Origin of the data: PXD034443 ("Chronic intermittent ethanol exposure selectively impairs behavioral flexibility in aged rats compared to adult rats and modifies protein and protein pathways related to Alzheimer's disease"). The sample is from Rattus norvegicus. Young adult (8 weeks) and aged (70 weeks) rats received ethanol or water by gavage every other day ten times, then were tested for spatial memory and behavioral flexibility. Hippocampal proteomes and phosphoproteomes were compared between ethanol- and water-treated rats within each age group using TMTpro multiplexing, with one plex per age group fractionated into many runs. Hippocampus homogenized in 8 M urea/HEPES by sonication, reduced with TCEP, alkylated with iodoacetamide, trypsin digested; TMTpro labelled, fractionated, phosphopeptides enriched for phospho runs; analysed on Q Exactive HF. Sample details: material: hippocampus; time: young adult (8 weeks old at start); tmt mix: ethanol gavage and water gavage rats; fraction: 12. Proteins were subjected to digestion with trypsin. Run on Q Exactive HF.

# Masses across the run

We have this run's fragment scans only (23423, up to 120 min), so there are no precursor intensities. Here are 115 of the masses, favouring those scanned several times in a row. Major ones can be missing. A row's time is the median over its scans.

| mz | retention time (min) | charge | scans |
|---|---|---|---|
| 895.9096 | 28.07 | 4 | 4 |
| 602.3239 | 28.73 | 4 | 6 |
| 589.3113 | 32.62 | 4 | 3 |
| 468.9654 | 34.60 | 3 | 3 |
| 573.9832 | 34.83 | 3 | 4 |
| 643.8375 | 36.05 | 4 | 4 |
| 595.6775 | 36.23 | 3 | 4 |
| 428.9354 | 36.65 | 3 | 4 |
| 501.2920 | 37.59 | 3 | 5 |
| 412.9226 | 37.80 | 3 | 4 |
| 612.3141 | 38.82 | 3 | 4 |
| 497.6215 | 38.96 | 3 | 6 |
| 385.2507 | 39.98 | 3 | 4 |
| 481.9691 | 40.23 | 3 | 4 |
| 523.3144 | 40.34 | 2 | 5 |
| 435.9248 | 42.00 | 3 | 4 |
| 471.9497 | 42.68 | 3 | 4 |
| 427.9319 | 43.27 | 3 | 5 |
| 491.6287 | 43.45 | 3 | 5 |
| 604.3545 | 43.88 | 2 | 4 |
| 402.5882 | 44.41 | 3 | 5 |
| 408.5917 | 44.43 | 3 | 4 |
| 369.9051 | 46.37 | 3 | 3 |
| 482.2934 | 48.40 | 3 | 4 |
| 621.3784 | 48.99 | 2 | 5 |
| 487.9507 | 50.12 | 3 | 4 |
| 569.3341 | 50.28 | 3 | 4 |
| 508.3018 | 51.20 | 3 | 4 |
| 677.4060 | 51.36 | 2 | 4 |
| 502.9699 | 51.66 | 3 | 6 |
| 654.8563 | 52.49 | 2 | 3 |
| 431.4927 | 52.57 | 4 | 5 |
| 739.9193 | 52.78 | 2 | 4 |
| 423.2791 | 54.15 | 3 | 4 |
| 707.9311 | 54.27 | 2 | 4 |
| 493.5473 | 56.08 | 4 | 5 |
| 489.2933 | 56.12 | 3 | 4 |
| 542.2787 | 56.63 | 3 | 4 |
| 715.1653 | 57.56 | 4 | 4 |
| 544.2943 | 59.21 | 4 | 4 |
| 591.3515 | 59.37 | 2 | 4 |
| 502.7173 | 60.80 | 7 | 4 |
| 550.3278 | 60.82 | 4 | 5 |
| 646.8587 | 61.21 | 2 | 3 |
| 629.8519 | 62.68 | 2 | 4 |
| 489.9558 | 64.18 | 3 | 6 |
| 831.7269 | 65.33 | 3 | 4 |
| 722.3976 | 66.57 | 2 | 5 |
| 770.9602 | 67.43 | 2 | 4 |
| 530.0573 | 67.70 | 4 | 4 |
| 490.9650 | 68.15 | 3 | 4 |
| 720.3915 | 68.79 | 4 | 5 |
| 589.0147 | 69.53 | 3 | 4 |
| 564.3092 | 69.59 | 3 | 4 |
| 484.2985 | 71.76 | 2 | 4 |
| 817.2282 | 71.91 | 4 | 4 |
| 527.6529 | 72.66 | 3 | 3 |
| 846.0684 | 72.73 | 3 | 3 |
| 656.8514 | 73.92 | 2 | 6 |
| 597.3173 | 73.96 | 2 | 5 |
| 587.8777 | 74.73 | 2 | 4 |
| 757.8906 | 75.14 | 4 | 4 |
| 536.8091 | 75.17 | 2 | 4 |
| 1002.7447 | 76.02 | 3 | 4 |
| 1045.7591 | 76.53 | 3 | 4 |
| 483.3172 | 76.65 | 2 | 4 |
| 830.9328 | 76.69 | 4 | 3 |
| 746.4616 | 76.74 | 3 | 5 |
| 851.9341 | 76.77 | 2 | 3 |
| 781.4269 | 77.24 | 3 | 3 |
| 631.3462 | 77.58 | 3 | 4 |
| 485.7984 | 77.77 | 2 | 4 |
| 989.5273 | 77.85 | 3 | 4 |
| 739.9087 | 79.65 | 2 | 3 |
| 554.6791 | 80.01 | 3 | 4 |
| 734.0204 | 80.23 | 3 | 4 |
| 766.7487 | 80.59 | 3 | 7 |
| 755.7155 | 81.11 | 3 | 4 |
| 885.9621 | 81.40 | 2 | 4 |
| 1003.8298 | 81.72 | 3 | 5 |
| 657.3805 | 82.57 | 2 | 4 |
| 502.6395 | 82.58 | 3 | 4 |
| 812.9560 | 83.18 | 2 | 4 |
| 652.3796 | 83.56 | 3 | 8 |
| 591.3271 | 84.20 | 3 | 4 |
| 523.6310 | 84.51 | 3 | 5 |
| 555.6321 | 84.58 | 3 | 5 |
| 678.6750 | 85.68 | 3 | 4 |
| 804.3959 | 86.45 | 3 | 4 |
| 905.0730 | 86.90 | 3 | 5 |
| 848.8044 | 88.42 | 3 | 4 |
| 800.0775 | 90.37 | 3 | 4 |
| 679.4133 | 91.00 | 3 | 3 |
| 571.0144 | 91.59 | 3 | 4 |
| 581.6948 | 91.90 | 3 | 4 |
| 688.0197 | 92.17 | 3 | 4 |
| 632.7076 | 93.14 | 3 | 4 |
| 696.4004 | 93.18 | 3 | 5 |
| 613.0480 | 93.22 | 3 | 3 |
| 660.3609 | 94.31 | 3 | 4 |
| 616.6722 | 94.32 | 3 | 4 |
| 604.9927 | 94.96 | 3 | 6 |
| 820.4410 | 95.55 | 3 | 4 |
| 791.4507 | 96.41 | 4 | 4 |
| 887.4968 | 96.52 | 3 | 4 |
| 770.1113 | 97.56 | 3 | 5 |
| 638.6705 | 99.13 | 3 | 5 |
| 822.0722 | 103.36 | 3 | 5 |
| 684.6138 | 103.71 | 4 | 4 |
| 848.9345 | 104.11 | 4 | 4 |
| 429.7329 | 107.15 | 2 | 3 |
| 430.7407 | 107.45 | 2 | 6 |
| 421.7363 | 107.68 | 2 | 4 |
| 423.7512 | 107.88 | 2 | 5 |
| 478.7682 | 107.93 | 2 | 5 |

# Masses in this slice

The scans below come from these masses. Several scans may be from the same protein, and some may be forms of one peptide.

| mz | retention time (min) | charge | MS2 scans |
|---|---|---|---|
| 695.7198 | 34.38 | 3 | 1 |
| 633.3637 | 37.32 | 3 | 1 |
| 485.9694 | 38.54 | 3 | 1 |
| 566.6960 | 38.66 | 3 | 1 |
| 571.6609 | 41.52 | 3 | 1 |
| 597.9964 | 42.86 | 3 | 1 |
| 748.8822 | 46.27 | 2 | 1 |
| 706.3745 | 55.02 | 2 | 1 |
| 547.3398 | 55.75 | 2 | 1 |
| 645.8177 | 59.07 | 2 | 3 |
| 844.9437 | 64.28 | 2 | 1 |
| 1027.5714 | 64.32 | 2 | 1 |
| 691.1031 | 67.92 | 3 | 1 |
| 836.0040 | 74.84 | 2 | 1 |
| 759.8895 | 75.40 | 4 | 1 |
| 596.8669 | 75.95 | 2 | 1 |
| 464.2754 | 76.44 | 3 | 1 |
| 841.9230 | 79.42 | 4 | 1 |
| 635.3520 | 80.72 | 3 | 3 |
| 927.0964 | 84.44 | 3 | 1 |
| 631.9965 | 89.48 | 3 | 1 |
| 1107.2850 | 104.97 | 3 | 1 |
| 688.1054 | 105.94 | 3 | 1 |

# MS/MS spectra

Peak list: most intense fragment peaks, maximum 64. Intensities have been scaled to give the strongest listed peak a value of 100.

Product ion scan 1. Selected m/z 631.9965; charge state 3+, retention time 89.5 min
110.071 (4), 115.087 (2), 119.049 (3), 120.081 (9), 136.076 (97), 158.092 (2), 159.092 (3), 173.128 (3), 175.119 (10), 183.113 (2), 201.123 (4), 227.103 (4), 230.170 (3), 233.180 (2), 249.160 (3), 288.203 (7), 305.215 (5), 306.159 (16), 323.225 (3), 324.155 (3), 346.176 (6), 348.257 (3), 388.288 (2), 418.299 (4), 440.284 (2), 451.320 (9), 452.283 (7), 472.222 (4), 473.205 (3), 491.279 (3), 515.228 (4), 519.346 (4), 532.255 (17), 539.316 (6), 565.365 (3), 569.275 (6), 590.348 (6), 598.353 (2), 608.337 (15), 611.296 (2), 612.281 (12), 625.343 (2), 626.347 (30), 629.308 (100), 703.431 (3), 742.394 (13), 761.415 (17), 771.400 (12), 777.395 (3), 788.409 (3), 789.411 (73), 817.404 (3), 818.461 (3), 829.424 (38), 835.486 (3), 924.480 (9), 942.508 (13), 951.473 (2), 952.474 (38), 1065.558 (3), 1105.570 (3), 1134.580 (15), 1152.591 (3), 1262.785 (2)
Rank 1: [+304.2071]-FSSYYLSLPPEMR [confident]
Explained peaks:
ion	m/z
Imm-F	120.081
Imm-Y	136.076
y1-NH3	158.092
int. LS-CO	173.128
y1	175.119
int. LS-H2O	183.113
int. LS	201.123
int. PE	227.103
tag ion	305.215
y2	306.159
int. PPE	324.155
b1	452.283
y4-NH3	515.228
y4	532.255
b2	539.316
a3	598.353
b3-H2O	608.337
y5-H2O	611.296
y5-NH3	612.281
b3	626.347
y5	629.308
y6	742.394
a4	761.415
b4-H2O	771.400
b4	789.411
y7	829.424
a5	924.480
y8	942.508
b5	952.474
b6	1065.558
y9	1105.570
b7-H2O	1134.580
b7	1152.591

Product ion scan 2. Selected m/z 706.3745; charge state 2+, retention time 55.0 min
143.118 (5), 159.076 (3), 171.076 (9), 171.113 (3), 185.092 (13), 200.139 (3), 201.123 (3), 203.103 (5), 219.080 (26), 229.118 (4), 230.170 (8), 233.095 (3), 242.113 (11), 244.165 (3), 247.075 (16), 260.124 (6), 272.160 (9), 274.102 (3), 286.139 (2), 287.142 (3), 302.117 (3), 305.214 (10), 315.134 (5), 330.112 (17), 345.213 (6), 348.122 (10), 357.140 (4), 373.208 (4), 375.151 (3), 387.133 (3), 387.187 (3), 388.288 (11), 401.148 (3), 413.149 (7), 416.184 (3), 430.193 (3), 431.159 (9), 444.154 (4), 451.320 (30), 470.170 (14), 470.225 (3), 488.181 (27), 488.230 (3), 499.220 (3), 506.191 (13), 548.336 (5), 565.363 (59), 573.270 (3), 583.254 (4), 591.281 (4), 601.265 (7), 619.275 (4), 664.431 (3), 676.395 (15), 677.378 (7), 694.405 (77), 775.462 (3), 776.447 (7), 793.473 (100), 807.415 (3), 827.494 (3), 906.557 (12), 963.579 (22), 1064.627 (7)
Rank 1: DMTTGIVENK[+304.2071] [confident]
Explained peaks:
ion	m/z
int. GI-CO	143.118
int. TG	159.076
int. GI	171.113
int. TT-H2O	185.092
int. VE-CO	201.123
int. TT	203.103
a2	219.080
int. VE	229.118
int. MT	233.095
int. TTG-H2O	242.113
b2	247.075
int. TTG	260.124
int. TGI	272.160
tag ion	305.214
b3-H2O	330.112
b3	348.122
int. TTGI	373.208
b4-H2O	431.159
y1	451.320
b5-H2O	488.181
b5	506.191
y2-NH3	548.336
y2	565.363
a6	591.281
b6-H2O	601.265
b6	619.275
y3-H2O	676.395
y3-NH3	677.378
y3	694.405
y4-H2O	775.462
y4-NH3	776.447
y4	793.473
y5	906.557
y6	963.579
y7	1064.627

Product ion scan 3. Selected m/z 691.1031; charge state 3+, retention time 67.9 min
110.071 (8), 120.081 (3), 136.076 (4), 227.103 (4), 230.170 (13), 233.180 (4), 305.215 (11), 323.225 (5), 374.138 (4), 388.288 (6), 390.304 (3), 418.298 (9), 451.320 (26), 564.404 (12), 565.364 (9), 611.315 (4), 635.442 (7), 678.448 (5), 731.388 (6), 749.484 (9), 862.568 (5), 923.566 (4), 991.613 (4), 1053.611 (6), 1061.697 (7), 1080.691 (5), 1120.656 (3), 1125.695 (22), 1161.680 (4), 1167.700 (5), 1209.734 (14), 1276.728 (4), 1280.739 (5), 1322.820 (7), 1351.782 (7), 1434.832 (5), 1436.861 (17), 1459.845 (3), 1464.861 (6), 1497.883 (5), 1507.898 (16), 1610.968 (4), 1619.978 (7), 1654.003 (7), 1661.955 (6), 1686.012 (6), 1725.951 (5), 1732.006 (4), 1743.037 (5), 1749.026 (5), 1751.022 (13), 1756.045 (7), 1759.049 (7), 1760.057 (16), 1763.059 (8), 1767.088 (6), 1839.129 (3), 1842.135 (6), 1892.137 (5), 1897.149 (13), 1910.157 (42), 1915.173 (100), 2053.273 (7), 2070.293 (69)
Rank 1: [+304.2071]-ITK[+304.2071]EELNALK[+304.2071] [confident]
Explained peaks:
ion	m/z
tag ion	305.215
a1	390.304
b1	418.298
y1	451.320
y2	564.404
y3	635.442
y4	749.484
y5	862.568
y6	991.613
b4	1080.691
y7	1120.656
b5	1209.734
b6	1322.820
b7	1436.861
b8	1507.898
y9	1654.003

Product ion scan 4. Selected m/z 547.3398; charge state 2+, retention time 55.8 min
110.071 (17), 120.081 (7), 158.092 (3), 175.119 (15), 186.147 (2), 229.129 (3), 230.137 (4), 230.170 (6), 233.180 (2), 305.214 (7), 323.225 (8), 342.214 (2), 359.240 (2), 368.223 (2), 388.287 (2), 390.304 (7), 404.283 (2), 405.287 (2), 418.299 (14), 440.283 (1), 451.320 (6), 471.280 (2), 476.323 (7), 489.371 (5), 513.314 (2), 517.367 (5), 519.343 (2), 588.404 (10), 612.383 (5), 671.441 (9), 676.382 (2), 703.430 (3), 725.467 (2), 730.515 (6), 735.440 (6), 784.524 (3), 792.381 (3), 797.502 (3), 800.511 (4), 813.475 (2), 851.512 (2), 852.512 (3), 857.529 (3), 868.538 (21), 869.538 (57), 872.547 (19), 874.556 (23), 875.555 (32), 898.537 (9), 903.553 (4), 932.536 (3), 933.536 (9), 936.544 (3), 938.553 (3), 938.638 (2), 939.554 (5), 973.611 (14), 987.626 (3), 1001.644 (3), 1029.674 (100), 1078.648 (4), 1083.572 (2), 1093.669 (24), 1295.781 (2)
Rank 1: [+304.2071]-IVAM[+15.9949]IAR [fairly confident]
Explained peaks:
ion	m/z
y1-NH3	158.092
y1	175.119
y2-NH3	229.129
tag ion	305.214
y3-NH3	342.214
y3	359.240
a1	390.304
b1	418.299
a2	489.371
y5-CH4SO	513.314
b2	517.367
b3	588.404
y6-CH4SO	612.383
b4-CH4SO	671.441
y6	676.382
b4	735.440
b5-CH4SO	784.524
prec	1093.669

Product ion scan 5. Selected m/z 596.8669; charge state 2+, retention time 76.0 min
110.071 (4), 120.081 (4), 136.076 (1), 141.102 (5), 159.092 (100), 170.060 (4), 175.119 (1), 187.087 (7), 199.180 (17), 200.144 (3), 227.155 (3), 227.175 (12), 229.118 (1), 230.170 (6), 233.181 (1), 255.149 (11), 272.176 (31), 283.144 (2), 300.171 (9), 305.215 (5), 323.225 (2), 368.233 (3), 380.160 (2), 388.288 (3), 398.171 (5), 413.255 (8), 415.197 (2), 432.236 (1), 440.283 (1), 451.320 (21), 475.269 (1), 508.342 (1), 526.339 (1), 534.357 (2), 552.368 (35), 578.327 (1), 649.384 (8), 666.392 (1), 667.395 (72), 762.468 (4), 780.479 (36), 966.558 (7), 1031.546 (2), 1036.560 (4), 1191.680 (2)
Rank 1: LLWIDTK[+304.2071] [confident]
Explained peaks:
ion	m/z
Imm-W	159.092
a2	199.180
b2	227.175
int. ID	229.118
int. LW-CO	272.176
int. LW	300.171
tag ion	305.215
b3	413.255
int. WID	415.197
y1	451.320
y5-NH3(2+)	475.269
b4	526.339
y2-H2O	534.357
y2	552.368
y3-H2O	649.384
y3	667.395
y4-H2O	762.468
y4	780.479
y5	966.558

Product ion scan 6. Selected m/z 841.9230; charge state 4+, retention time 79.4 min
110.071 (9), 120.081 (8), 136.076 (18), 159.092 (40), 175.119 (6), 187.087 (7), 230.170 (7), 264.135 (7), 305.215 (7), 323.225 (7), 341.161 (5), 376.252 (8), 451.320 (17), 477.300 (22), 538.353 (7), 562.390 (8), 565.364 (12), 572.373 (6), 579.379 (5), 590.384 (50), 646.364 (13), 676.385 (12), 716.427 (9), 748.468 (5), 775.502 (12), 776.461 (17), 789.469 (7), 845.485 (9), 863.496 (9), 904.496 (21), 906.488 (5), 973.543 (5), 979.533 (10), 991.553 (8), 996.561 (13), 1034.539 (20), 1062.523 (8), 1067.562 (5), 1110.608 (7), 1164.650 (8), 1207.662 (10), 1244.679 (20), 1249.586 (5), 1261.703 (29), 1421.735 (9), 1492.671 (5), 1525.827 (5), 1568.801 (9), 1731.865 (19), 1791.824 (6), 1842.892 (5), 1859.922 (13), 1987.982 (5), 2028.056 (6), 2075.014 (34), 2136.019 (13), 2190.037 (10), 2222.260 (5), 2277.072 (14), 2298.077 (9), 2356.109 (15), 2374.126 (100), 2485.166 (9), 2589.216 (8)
Rank 1: [+304.2071]-ATLWSQPSDSQQYFC[+57.0215]PPAPLSPSSRPR [confident]
Explained peaks:
ion	m/z
Imm-F	120.081
Imm-Y	136.076
Imm-W	159.092
y1	175.119
tag ion	305.215
b1	376.252
b2	477.300
a3	562.390
b3-H2O	572.373
b3	590.384
a4	748.468
b4	776.461
b5-H2O	845.485
b5	863.496
b6-H2O	973.543
y9-NH3	979.533
b6	991.553
y9	996.561
y11	1164.650
y12-NH3	1244.679
y12	1261.703
y13	1421.735
y14	1568.801
y15	1731.865
y16-NH3	1842.892
y16	1859.922
y17	1987.982
y18	2075.014
y19	2190.037
y20	2277.072
b17	2298.077
y21-H2O	2356.109
y21	2374.126
y22-NH3	2485.166
y23	2589.216

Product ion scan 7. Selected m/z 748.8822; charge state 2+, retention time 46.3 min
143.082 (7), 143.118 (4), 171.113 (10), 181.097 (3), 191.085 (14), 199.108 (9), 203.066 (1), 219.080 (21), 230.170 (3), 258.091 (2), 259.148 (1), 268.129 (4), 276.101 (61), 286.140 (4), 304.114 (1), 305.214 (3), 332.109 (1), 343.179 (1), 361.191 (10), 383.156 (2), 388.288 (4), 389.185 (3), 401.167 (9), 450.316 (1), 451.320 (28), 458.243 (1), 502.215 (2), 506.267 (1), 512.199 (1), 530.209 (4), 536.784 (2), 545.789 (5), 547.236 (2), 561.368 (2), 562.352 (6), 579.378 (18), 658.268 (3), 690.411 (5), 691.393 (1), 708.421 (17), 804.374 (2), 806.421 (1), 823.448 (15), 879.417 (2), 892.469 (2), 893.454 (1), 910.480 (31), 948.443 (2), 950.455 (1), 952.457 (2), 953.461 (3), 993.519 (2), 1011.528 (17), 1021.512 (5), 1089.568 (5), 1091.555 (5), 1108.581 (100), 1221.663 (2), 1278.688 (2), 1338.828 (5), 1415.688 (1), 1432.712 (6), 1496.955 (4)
Rank 1: SMGLPTSDEQK[+304.2071] [confident]
Explained peaks:
ion	m/z
int. GL-CO	143.118
int. GL	171.113
int. PT-H2O	181.097
a2	191.085
int. PT	199.108
int. SD	203.066
b2	219.080
b3-H2O	258.091
int. PTS-H2O	268.129
b3	276.101
int. PTS	286.140
int. TSD	304.114
tag ion	305.214
int. SDE	332.109
a4	361.191
b4	389.185
int. PTSD	401.167
y1	451.320
y6(2+)	506.267
int. PTSDE	530.209
y7-H2O(2+)	545.789
y2-H2O	561.368
y2-NH3	562.352
y2	579.378
int. PTSDEQ	658.268
y3-H2O	690.411
y3-NH3	691.393
y3	708.421
y4-NH3	806.421
y4	823.448
y5-H2O	892.469
y5-NH3	893.454
y5	910.480
y6-H2O	993.519
y6	1011.528
y7-NH3	1091.555
y7	1108.581
y8	1221.663
y9	1278.688

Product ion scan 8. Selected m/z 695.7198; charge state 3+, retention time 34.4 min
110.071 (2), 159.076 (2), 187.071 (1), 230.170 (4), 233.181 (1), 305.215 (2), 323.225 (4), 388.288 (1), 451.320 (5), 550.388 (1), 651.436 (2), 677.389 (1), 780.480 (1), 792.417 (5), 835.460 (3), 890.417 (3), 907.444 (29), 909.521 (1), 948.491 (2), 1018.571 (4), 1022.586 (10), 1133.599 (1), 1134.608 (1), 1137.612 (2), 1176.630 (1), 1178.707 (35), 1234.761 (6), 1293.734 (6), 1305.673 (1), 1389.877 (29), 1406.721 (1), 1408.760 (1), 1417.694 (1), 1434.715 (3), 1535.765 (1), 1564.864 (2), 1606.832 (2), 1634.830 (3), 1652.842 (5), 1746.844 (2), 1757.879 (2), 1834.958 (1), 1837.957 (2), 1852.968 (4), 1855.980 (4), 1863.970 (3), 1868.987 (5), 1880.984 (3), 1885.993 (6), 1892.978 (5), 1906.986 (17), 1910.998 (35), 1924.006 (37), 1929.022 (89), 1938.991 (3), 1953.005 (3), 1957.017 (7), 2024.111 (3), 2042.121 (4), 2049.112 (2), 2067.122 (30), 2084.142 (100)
Rank 1: [+304.2071]-SERDDLREETVK[+304.2071] [confident]
Explained peaks:
ion	m/z
tag ion	305.215
y1	451.320
y2	550.388
y3	651.436
b3	677.389
y4	780.480
b4	792.417
b5-NH3	890.417
b5	907.444
y5	909.521
b7	1176.630
y7	1178.707
y8	1293.734
b8	1305.673
a9	1406.721
y9	1408.760
b9-NH3	1417.694
b9	1434.715
b10	1535.765
y10	1564.864
a11	1606.832
b11	1634.830

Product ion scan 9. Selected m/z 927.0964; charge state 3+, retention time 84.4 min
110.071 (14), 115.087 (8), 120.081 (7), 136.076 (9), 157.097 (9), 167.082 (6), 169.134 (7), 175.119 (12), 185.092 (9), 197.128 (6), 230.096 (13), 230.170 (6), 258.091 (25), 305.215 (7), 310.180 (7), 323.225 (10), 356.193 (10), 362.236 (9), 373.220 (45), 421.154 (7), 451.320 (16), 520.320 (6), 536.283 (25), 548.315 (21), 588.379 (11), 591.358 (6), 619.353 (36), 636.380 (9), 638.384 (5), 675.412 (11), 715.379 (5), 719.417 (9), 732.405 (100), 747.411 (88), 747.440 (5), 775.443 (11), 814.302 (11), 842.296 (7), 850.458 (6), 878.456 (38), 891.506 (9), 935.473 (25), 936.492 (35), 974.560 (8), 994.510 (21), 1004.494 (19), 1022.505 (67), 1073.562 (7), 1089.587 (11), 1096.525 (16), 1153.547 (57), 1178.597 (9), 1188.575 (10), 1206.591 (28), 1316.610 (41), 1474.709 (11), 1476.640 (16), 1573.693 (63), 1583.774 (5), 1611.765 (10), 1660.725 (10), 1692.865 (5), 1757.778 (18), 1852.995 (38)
Rank 1: [+304.2071]-GWAQMGSPSPC[+57.0215]YGC[+57.0215]GFPVYPTR [confident]
Explained peaks:
ion	m/z
Imm-F	120.081
Imm-Y	136.076
int. SP-CO	157.097
int. SP-H2O	167.082
int. PV-CO	169.134
y1	175.119
int. SP	185.092
int. PV	197.128
int. PC[+57.0215]-CO	230.096
int. PC[+57.0215]	258.091
tag ion	305.215
y3-NH3	356.193
b1	362.236
y3	373.220
int. PC[+57.0215]Y	421.154
a2	520.320
y4	536.283
b2	548.315
a3	591.358
b3	619.353
y6-NH3	715.379
a4	719.417
y6	732.405
b4	747.411
a5	850.458
b5	878.456
b6	935.473
y8	936.492
a7	994.510
b7-H2O	1004.494
b7	1022.505
y9	1096.525
y10	1153.547
a9	1178.597
b9-H2O	1188.575
b9	1206.591
y11	1316.610
y12	1476.640
y13	1573.693
y14	1660.725
y15	1757.778

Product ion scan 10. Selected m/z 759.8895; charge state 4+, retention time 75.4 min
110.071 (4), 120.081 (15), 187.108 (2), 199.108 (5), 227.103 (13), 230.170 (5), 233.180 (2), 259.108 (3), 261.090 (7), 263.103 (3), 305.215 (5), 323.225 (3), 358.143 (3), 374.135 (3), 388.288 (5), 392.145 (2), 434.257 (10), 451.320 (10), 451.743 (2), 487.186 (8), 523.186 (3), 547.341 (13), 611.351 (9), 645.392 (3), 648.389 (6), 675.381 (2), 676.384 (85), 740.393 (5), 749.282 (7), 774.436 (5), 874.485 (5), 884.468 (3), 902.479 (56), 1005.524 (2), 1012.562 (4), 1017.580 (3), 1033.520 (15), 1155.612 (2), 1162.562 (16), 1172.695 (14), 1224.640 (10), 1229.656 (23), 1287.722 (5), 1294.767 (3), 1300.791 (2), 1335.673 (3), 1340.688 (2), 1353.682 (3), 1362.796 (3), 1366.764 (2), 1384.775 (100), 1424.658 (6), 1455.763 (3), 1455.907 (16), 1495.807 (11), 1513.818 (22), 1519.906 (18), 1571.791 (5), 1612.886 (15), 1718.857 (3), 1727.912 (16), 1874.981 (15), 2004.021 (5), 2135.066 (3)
Rank 1: [+304.2071]-ELEPEMEFDVEPDK[+304.2071]EC[+57.0215]K[+304.2071] [confident]
Explained peaks:
ion	m/z
Imm-F	120.081
int. EP-CO	199.108
int. EP	227.103
int. EM	261.090
int. FD	263.103
tag ion	305.215
int. PEM	358.143
int. EFD-H2O	374.135
int. EFD	392.145
b1	434.257
y1	451.320
int. EPEM	487.186
int. MEFD	523.186
b2	547.341
y2	611.351
int. PDK[+304.2071]	645.392
a3	648.389
b3	676.384
y3	740.393
int. PEMEFD	749.282
int. EPDK[+304.2071]	774.436
a5	874.485
b5-H2O	884.468
b5	902.479
a6	1005.524
b6	1033.520
b7	1162.562
y4	1172.695
y5	1287.722
y6-H2O	1366.764
y6	1384.775
b9	1424.658
y7-H2O	1495.807
y7	1513.818
y8	1612.886
y9	1727.912
y10	1874.981
y11	2004.021
y12	2135.066

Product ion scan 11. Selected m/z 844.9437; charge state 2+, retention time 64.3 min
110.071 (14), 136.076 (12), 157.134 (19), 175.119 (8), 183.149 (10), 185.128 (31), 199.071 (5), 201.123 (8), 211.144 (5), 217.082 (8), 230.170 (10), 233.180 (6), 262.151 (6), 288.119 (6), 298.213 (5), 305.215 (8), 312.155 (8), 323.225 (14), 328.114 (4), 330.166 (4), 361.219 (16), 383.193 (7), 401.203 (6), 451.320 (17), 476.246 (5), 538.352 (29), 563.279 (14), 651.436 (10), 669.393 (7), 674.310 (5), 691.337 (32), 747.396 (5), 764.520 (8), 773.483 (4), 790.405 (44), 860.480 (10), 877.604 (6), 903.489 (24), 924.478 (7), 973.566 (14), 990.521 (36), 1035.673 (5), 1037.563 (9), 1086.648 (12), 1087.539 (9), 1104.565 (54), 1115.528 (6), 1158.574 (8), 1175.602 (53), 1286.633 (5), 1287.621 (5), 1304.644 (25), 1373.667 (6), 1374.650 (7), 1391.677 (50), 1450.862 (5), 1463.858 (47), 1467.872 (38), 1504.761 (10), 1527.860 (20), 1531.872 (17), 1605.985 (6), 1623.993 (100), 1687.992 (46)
Rank 1: LALSEANSLVQSDVSR [confident]
Explained peaks:
ion	m/z
a2	157.134
y1	175.119
b2	185.128
int. SE-H2O	199.071
int. LS	201.123
int. SE	217.082
y2	262.151
int. SEA	288.119
b3	298.213
int. LSE-H2O	312.155
int. LSE	330.166
y3	361.219
int. ALSE	401.203
y4	476.246
y5	563.279
y6-NH3	674.310
y6	691.337
y7	790.405
y8	903.489
y9	990.521
y10-NH3	1087.539
y10	1104.565
y11-NH3	1158.574
y11	1175.602
y12-H2O	1286.633
y12-NH3	1287.621
y12	1304.644
y13-H2O	1373.667
y13-NH3	1374.650
y13	1391.677
y14	1504.761

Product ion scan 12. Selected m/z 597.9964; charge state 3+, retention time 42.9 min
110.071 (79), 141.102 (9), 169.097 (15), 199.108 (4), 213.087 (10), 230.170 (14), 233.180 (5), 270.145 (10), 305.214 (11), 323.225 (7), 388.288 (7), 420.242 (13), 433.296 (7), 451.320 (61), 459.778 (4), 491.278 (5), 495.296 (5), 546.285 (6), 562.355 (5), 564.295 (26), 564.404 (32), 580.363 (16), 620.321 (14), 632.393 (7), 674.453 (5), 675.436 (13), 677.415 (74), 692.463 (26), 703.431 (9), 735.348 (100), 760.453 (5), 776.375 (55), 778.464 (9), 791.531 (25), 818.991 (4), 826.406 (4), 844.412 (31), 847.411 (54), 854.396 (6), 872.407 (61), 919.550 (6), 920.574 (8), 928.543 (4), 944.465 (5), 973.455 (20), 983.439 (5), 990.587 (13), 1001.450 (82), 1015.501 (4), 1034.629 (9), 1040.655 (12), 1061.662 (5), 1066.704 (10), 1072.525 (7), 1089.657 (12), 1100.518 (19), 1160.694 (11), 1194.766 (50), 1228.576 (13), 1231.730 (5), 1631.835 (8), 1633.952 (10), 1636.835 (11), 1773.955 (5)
Rank 1: [+304.2071]-DAEN[+0.9840]HEVQLK[+304.2071] [confident]
Explained peaks:
ion	m/z
Imm-H	110.071
tag ion	305.214
b1	420.242
y1	451.320
b2	491.278
y2	564.404
b3	620.321
y3-H2O	674.453
y3-NH3	675.436
y3	692.463
b4	735.348
y4	791.531
a5	844.412
b5-H2O	854.396
b5	872.407
y5	920.574
a6	973.455
b6-H2O	983.439
b6	1001.450
a7	1072.525
b7	1100.518
b8	1228.576

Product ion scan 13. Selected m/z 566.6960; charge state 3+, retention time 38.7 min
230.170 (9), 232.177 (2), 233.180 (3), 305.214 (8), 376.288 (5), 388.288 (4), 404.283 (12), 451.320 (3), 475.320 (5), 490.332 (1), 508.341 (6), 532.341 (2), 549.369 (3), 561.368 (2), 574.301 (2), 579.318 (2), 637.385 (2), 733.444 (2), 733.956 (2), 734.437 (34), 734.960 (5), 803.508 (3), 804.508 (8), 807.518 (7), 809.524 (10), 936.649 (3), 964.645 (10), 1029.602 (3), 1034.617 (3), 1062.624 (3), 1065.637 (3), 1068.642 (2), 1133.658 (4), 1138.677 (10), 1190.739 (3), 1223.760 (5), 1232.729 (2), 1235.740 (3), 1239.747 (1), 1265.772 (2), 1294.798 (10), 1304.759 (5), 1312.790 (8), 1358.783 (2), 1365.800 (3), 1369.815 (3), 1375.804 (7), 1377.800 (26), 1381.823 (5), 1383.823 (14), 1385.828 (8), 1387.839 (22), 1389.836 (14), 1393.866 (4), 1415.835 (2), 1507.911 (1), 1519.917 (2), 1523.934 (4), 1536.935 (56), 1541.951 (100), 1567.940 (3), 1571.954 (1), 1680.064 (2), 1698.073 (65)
Rank 1: [+304.2071]-VAGK[+304.2071]PEGK[+304.2071] [confident]
Explained peaks:
ion	m/z
tag ion	305.214
a1	376.288
b1	404.283
y1	451.320
b2	475.320
y2-H2O	490.332
y2	508.341
b3	532.341
y3	637.385
y4	734.437
a4	936.649
b4	964.645
b6	1190.739
y6	1223.760
y7	1294.798
prec	1698.073

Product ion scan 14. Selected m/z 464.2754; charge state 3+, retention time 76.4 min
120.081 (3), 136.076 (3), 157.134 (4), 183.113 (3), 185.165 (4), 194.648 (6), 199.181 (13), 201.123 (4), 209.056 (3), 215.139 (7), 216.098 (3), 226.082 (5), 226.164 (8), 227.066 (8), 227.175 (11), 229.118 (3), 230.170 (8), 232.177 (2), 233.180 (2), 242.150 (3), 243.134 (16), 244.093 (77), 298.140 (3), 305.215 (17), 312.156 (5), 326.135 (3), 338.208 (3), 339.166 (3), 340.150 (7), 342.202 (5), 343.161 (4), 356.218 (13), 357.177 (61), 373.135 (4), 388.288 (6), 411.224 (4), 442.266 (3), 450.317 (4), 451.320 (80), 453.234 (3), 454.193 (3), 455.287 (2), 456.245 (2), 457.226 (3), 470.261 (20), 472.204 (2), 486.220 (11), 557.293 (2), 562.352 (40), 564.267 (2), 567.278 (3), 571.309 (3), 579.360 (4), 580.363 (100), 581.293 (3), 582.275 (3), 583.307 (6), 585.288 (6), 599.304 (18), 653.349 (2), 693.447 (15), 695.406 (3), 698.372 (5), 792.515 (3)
Rank 1: DQLIEVIEK[+304.2071] [confident]
Explained peaks:
ion	m/z
int. LI-CO	199.181
int. EV-CO	201.123
int. IE-CO	215.139
a2	216.098
b2-H2O	226.082
y1(2+)	226.164
b2-NH3	227.066
int. LI	227.175
int. EV	229.118
int. QL	242.150
int. IE	243.134
b2	244.093
tag ion	305.215
int. LIE-H2O	338.208
b3-H2O	339.166
b3-NH3	340.150
int. IEV	342.202
int. LIE	356.218
b3	357.177
a4	442.266
y1	451.320
b4-NH3	453.234
int. LIEV	455.287
b4	470.261
y2-H2O	562.352
a5	571.309
y2	580.363
b5-H2O	581.293
b5-NH3	582.275
b5	599.304
y3	693.447
b6	698.372
y4	792.515

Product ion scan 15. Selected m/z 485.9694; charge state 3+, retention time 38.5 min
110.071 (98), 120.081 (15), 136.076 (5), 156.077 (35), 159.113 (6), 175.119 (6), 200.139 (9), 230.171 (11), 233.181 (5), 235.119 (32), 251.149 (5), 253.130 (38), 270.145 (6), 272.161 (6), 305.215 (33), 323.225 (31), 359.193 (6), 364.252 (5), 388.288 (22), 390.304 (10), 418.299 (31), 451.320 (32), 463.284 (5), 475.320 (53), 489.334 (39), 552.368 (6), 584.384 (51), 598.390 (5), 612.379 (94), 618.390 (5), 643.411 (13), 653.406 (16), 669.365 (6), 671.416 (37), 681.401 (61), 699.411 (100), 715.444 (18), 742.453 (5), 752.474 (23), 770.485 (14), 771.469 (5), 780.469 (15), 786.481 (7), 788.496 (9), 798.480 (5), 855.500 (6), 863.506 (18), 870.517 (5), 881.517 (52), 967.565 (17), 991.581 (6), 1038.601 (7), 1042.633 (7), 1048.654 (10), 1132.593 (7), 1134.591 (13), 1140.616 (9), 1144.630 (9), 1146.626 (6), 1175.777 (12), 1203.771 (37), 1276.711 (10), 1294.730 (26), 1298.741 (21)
Rank 1: [+304.2071]-IAPGAGK[+304.2071]PH [confident]
Explained peaks:
ion	m/z
Imm-H	110.071
y1	156.077
y2-H2O	235.119
y2	253.130
tag ion	305.215
a1	390.304
b1	418.299
b2	489.334
int. GAGK[+304.2071]	618.390
b4	643.411
int. PGAGK[+304.2071]	715.444
y4	742.453
b6	771.469
y6	870.517
y7	967.565
y8	1038.601
a7	1175.777
b7	1203.771

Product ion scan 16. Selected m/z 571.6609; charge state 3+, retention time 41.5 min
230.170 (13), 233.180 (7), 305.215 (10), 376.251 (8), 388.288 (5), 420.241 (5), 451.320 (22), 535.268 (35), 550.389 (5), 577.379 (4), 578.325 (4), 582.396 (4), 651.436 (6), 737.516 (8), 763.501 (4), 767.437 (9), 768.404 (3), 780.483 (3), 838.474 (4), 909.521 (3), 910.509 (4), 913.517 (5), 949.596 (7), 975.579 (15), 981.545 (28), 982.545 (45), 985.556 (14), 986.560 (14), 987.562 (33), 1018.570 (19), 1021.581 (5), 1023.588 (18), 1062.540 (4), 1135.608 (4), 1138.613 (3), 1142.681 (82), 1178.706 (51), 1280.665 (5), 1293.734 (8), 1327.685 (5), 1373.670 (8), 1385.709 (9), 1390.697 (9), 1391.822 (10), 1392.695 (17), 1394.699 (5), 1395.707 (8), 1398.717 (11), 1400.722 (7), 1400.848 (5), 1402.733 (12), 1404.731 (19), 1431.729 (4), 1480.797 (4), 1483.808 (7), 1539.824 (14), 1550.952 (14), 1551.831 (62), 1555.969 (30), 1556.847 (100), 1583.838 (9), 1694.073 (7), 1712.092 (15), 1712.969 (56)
Against scan 8, this peptide measures about 372.18 Da lighter. Shared peaks include scan 8's y1, y2, y3, y4, y5, y7 and y8. Moved by the same mass: scan 8's b4 to 420.241 (b1 here), b5 to 535.268 (b2 here), b9 to 1062.540 (b6 here).
Rank 1: [+304.2071]-DDLREETVK[+304.2071] [fairly confident]
Explained peaks:
ion	m/z
tag ion	305.215
b1	420.241
y1	451.320
b2	535.268
y2	550.389
y3	651.436
y4	780.483
y5	909.521
b6	1062.540
y7	1178.706
y8	1293.734
prec	1712.969

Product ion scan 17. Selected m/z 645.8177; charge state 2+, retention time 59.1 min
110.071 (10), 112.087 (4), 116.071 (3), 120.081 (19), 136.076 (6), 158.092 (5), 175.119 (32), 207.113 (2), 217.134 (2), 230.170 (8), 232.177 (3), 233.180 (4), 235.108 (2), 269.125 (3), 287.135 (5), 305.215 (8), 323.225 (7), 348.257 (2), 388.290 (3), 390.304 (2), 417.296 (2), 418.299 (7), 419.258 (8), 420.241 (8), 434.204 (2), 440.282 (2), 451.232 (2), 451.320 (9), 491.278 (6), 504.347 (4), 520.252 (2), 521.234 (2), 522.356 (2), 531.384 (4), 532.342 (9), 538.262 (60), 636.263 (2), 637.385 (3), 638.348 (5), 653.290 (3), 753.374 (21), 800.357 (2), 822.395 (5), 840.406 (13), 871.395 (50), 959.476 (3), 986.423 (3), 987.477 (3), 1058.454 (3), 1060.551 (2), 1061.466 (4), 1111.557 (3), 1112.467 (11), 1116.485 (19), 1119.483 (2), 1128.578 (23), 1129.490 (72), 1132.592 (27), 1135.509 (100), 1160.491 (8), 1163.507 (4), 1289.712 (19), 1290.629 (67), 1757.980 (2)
Rank 1: [+304.2071]-DAFDSFER [confident]
Explained peaks:
ion	m/z
Imm-R-NH3	112.087
Imm-F	120.081
y1-NH3	158.092
y1	175.119
y2-NH3	287.135
tag ion	305.215
b1	420.241
y3-NH3	434.204
y3	451.232
b2	491.278
y4-H2O	520.252
y4-NH3	521.234
y4	538.262
y5-NH3	636.263
b3	638.348
y5	653.290
b4	753.374
y6	800.357
b5-H2O	822.395
b5	840.406
y7	871.395
a6	959.476
b6	987.477
prec	1290.629

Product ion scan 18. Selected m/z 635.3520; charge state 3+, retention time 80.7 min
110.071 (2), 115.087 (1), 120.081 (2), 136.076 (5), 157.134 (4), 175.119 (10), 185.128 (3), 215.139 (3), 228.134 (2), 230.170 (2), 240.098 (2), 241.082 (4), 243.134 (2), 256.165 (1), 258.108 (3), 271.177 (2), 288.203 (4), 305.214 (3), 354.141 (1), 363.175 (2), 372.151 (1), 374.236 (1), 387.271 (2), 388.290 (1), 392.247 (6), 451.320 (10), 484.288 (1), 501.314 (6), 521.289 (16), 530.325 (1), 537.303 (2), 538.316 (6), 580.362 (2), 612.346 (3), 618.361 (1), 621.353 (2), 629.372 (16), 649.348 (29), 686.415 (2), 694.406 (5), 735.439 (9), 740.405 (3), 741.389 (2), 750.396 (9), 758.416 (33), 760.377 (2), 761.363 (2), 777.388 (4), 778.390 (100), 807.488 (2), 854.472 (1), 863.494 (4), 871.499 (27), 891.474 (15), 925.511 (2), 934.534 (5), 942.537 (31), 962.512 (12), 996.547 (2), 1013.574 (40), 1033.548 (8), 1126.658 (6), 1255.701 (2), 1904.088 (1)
Rank 1: [+304.2071]-SEQEIAALEQNVIR [confident]
Explained peaks:
ion	m/z
int. IA-CO	157.134
y1	175.119
int. IA	185.128
int. EI-CO	215.139
int. EQ-H2O	240.098
int. EI	243.134
int. IAA	256.165
int. EQ	258.108
y2-NH3	271.177
y2	288.203
tag ion	305.214
int. EQN-H2O	354.141
int. EQN	372.151
y3	387.271
b1	392.247
y4-NH3	484.288
y4	501.314
b2	521.289
y5-NH3	612.346
a3	621.353
y5	629.372
b3	649.348
y6-H2O	740.405
y6-NH3	741.389
a4	750.396
y6	758.416
b4-H2O	760.377
b4-NH3	761.363
b4	778.390
y7-NH3	854.472
y7	871.499
b5	891.474
y8-NH3	925.511
y8	942.537
b6	962.512
y9-NH3	996.547
y9	1013.574
b7	1033.548
y10	1126.658
y11	1255.701

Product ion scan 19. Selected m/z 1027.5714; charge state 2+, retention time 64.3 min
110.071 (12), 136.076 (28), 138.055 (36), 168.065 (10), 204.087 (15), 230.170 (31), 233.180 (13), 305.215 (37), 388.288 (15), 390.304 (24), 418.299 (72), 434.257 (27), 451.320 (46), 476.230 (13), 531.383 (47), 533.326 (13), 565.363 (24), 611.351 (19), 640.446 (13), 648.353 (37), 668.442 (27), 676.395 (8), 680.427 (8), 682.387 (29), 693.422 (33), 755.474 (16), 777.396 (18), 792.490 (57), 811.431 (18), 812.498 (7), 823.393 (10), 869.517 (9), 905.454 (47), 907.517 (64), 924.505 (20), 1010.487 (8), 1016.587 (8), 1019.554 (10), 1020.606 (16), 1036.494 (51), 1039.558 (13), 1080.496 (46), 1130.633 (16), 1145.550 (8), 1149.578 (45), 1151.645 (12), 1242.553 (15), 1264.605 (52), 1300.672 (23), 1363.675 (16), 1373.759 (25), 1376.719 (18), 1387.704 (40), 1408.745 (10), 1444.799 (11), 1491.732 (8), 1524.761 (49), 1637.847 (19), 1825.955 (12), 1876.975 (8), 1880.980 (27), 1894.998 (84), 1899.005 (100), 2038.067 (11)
Rank 1: [+304.2071]-IIHSGGFNLEAC[+57.0215]K[+304.2071] [confident]
Explained peaks:
ion	m/z
Imm-H	110.071
tag ion	305.215
a1	390.304
b1	418.299
y1	451.320
b2	531.383
y2	611.351
a3	640.446
b3	668.442
y3	682.387
b4	755.474
y4	811.431
b5	812.498
b6	869.517
b7	1016.587
b8	1130.633

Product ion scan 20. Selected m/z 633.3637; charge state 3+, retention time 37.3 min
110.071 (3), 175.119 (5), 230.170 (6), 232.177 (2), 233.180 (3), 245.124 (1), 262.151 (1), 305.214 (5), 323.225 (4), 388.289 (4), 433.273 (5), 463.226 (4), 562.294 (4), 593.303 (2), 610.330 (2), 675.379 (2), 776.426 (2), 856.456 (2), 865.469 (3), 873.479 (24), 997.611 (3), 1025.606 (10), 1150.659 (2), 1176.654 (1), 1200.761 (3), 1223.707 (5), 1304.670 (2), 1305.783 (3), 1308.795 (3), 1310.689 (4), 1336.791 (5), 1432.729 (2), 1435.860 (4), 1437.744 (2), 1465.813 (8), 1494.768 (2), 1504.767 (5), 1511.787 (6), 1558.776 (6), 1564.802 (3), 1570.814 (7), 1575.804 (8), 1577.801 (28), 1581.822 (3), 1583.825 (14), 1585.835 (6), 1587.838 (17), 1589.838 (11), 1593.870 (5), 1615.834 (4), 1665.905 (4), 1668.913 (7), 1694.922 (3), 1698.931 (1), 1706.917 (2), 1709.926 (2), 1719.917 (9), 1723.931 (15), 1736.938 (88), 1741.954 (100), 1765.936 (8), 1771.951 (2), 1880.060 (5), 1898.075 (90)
Rank 1: [+304.2071]-QC[+57.0215]K[+304.2071]PTIVSNSR [confident]
Explained peaks:
ion	m/z
y1	175.119
y2-NH3	245.124
y2	262.151
tag ion	305.214
b1	433.273
y4	463.226
y5	562.294
b2	593.303
y6	675.379
y7	776.426
y8-NH3	856.456
y8	873.479
a3	997.611
b3	1025.606
b5	1223.707
y9	1305.783
a6	1308.795
b6	1336.791
b7	1435.860
y10	1465.813
prec	1898.075

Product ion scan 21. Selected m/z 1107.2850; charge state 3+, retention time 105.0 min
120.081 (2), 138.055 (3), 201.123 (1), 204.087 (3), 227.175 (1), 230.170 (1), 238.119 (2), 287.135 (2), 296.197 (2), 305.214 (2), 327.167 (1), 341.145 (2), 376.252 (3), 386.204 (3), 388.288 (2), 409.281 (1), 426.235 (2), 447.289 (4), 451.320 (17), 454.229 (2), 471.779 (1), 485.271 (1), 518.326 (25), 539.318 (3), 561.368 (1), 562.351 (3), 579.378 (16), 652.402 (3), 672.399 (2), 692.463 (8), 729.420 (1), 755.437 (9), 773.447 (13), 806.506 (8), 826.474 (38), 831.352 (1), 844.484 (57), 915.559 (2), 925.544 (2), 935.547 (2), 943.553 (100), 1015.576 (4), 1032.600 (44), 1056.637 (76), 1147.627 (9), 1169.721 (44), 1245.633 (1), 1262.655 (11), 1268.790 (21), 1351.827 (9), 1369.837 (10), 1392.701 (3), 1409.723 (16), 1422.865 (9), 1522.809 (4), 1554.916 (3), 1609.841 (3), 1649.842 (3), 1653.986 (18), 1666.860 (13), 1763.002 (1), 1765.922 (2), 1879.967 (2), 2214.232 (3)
Rank 1: [+304.2071]-AAAPGTAVLLVTANVGSLFDDPENLQK[+304.2071] [confident]
Explained peaks:
ion	m/z
Imm-F	120.081
int. VT	201.123
int. LL	227.175
int. TAN	287.135
tag ion	305.214
int. APGT	327.167
int. PEN	341.145
b1	376.252
int. VTAN	386.204
int. PGTAV	426.235
b2	447.289
y1	451.320
int. PENL	454.229
b3	518.326
int. PGTAVL	539.318
y2-H2O	561.368
y2-NH3	562.351
y2	579.378
b5	672.399
y3	692.463
b6-H2O	755.437
b6	773.447
y4	806.506
b7-H2O	826.474
b7	844.484
a8	915.559
b8-H2O	925.544
y5	935.547
b8	943.553
y6-NH3	1015.576
y6	1032.600
b9	1056.637
y7	1147.627
b10	1169.721
y8-NH3	1245.633
y8	1262.655
b11	1268.790
b12-H2O	1351.827
b12	1369.837
y9-NH3	1392.701
y9	1409.723
b13-H2O	1422.865
y10	1522.809
b14	1554.916
y11	1609.841
y12-NH3	1649.842
b15	1653.986
y12	1666.860
y13	1765.922
y14	1879.967

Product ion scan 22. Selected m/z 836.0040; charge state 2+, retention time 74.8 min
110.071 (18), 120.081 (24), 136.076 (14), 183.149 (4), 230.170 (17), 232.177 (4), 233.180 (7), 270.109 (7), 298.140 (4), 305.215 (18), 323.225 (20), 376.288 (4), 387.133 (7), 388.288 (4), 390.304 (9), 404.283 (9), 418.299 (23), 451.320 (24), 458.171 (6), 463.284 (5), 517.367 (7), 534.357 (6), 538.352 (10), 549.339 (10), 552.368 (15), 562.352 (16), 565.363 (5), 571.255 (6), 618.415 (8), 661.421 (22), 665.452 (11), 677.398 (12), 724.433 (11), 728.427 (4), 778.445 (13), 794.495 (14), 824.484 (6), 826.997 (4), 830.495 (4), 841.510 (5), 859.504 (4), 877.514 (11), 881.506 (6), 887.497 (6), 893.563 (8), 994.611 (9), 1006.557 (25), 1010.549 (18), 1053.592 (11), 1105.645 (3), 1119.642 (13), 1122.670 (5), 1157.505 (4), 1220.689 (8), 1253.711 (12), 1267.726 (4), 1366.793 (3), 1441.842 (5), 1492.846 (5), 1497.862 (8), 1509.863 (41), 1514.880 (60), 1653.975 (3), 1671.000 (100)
Rank 1: [+304.2071]-IMQTVEITK[+304.2071] [confident]
Explained peaks:
ion	m/z
tag ion	305.215
a1	390.304
b1	418.299
y1	451.320
y2-H2O	534.357
b2	549.339
y2	552.368
y3	665.452
b3	677.398
b4	778.445
y4	794.495
prec-H2O(2+)	826.997
b5-H2O	859.504
b5	877.514
y5	893.563
y6	994.611
b6	1006.557
y7-NH3	1105.645
b7	1119.642
y7	1122.670
b8	1220.689
y8	1253.711
prec	1671.000

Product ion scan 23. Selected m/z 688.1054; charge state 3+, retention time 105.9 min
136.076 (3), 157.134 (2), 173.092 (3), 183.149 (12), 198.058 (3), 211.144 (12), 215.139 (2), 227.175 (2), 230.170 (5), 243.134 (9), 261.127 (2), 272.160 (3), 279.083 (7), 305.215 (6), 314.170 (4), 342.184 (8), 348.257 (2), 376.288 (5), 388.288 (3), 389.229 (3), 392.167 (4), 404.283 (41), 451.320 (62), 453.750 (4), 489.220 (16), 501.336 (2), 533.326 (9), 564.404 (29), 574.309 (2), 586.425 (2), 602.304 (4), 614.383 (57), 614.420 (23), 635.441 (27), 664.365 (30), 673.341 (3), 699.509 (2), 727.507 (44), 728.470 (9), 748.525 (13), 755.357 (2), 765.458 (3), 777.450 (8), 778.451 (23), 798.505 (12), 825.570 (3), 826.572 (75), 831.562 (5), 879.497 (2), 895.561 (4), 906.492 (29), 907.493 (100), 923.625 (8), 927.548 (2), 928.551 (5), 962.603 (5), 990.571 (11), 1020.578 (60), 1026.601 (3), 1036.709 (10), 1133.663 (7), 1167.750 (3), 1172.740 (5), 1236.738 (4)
Rank 1: [+304.2071]-VPIIVPIMM[+15.9949]LAIK[+304.2071] [confident]
Explained peaks:
ion	m/z
int. PI-CO	183.149
int. PI	211.144
int. II	227.175
int. M[+15.9949]L	261.127
int. MM[+15.9949]	279.083
tag ion	305.215
int. PIM	342.184
a1	376.288
int. IMM[+15.9949]	392.167
b1	404.283
y1	451.320
int. PIMM[+15.9949]	489.220
b2	501.336
y2	564.404
a3	586.425
int. PIMM[+15.9949]L	602.304
b3	614.420
y3	635.441
int. PIMM[+15.9949]LA	673.341
a4	699.509
b4	727.507
y4	748.525
b5	826.572
y5-CH4SO	831.562
y5	895.561
b6	923.625
y6-CH4SO	962.603
y6	1026.601
b7	1036.709
b8	1167.750
y8-CH4SO	1172.740
y8	1236.738
Likely co-fragmented peptide: [+304.2071]-VEMLEIIEAIYK[+304.2071] [z=3] - b2 533.326, y2 614.383, b3 664.365, b4 777.450, y4 798.505, b5 906.492, y5 927.548

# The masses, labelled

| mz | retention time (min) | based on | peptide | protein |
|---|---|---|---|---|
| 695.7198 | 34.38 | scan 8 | [+304.2071]-SERDDLREETVK[+304.2071] | Lrrfip1 |
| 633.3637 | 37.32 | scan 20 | [+304.2071]-QC[+57.0215]K[+304.2071]PTIVSNSR | Rtf1 |
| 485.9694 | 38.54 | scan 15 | [+304.2071]-IAPGAGK[+304.2071]PH | Inpp5a |
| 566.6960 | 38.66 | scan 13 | [+304.2071]-VAGK[+304.2071]PEGK[+304.2071] | Nav1 |
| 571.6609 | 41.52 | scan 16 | [+304.2071]-DDLREETVK[+304.2071] | Lrrfip1 |
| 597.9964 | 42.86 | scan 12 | [+304.2071]-DAEN[+0.9840]HEVQLK[+304.2071] | Nudc |
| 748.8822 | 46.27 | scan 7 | SMGLPTSDEQK[+304.2071] | Nudc |
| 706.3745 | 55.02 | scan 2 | DMTTGIVENK[+304.2071] | Gnaz |
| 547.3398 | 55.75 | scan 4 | [+304.2071]-IVAM[+15.9949]IAR | Ap3b2 |
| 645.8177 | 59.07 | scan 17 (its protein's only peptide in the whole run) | [+304.2071]-DAFDSFER | Ttc39c (rests on one peptide) |
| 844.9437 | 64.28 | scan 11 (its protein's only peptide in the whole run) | LALSEANSLVQSDVSR | Timm29 (rests on one peptide) |
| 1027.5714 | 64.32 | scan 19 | [+304.2071]-IIHSGGFNLEAC[+57.0215]K[+304.2071] | Gnaz |
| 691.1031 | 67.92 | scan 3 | [+304.2071]-ITK[+304.2071]EELNALK[+304.2071] | Lrrfip1 |
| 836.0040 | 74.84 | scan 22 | [+304.2071]-IMQTVEITK[+304.2071] | Septin4 |
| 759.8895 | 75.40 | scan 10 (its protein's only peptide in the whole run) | [+304.2071]-ELEPEMEFDVEPDK[+304.2071]EC[+57.0215]K[+304.2071] | Pnn (rests on one peptide) |
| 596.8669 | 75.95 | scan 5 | LLWIDTK[+304.2071] | Letm1 (or a close relative) |
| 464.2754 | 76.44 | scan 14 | DQLIEVIEK[+304.2071] | Ap3b2 |
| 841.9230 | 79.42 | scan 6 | [+304.2071]-ATLWSQPSDSQQYFC[+57.0215]PPAPLSPSSRPR | Septin4 |
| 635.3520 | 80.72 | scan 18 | [+304.2071]-SEQEIAALEQNVIR | Lrrfip1 |
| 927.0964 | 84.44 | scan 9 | [+304.2071]-GWAQMGSPSPC[+57.0215]YGC[+57.0215]GFPVYPTR | RCG31730, isoform CRA_b (A6JNL8) |
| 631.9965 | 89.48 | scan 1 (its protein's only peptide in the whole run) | [+304.2071]-FSSYYLSLPPEMR | Asns (rests on one peptide) |
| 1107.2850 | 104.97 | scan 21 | [+304.2071]-AAAPGTAVLLVTANVGSLFDDPENLQK[+304.2071] | Inpp5a |
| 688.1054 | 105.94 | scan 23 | [+304.2071]-VPIIVPIMM[+15.9949]LAIK[+304.2071] | Ap3b2 |

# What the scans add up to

- Scans 2 and 19: 2 peptides of Guanine nucleotide-binding protein G(z) subunit alpha (Gnaz, P19627). These scans cover residues 55-67 and 180-189 of its 355 residues.
- Scans 3, 8, 16 and 18: 4 peptides of LRR binding FLII interacting protein 1 (Lrrfip1, A0A8I6A6Y5). These scans cover residues 460-471, 508-517 and 597-610 of its 678 residues.
- Scans 4, 14 and 23: 3 peptides of AP-3 complex subunit beta (Ap3b2, A0ABK0LE23). These scans cover residues 104-110, 182-194 and 224-232 of its 1125 residues.
- Scans 6 and 22: 2 peptides of Septin-4 (Septin4, A0A096MJN4). These scans cover residues 61-87 and 163-171 of its 459 residues.
- Scans 7 and 12: 2 peptides of Nuclear migration protein nudC (Nudc, Q63525). These scans cover residues 124-133 and 299-309 of its 332 residues.
- Scans 15 and 21: 2 peptides of Inositol polyphosphate-5-phosphatase A (Inpp5a, D3ZZX1). These scans cover residues 5-31 and 394-402 of its 412 residues.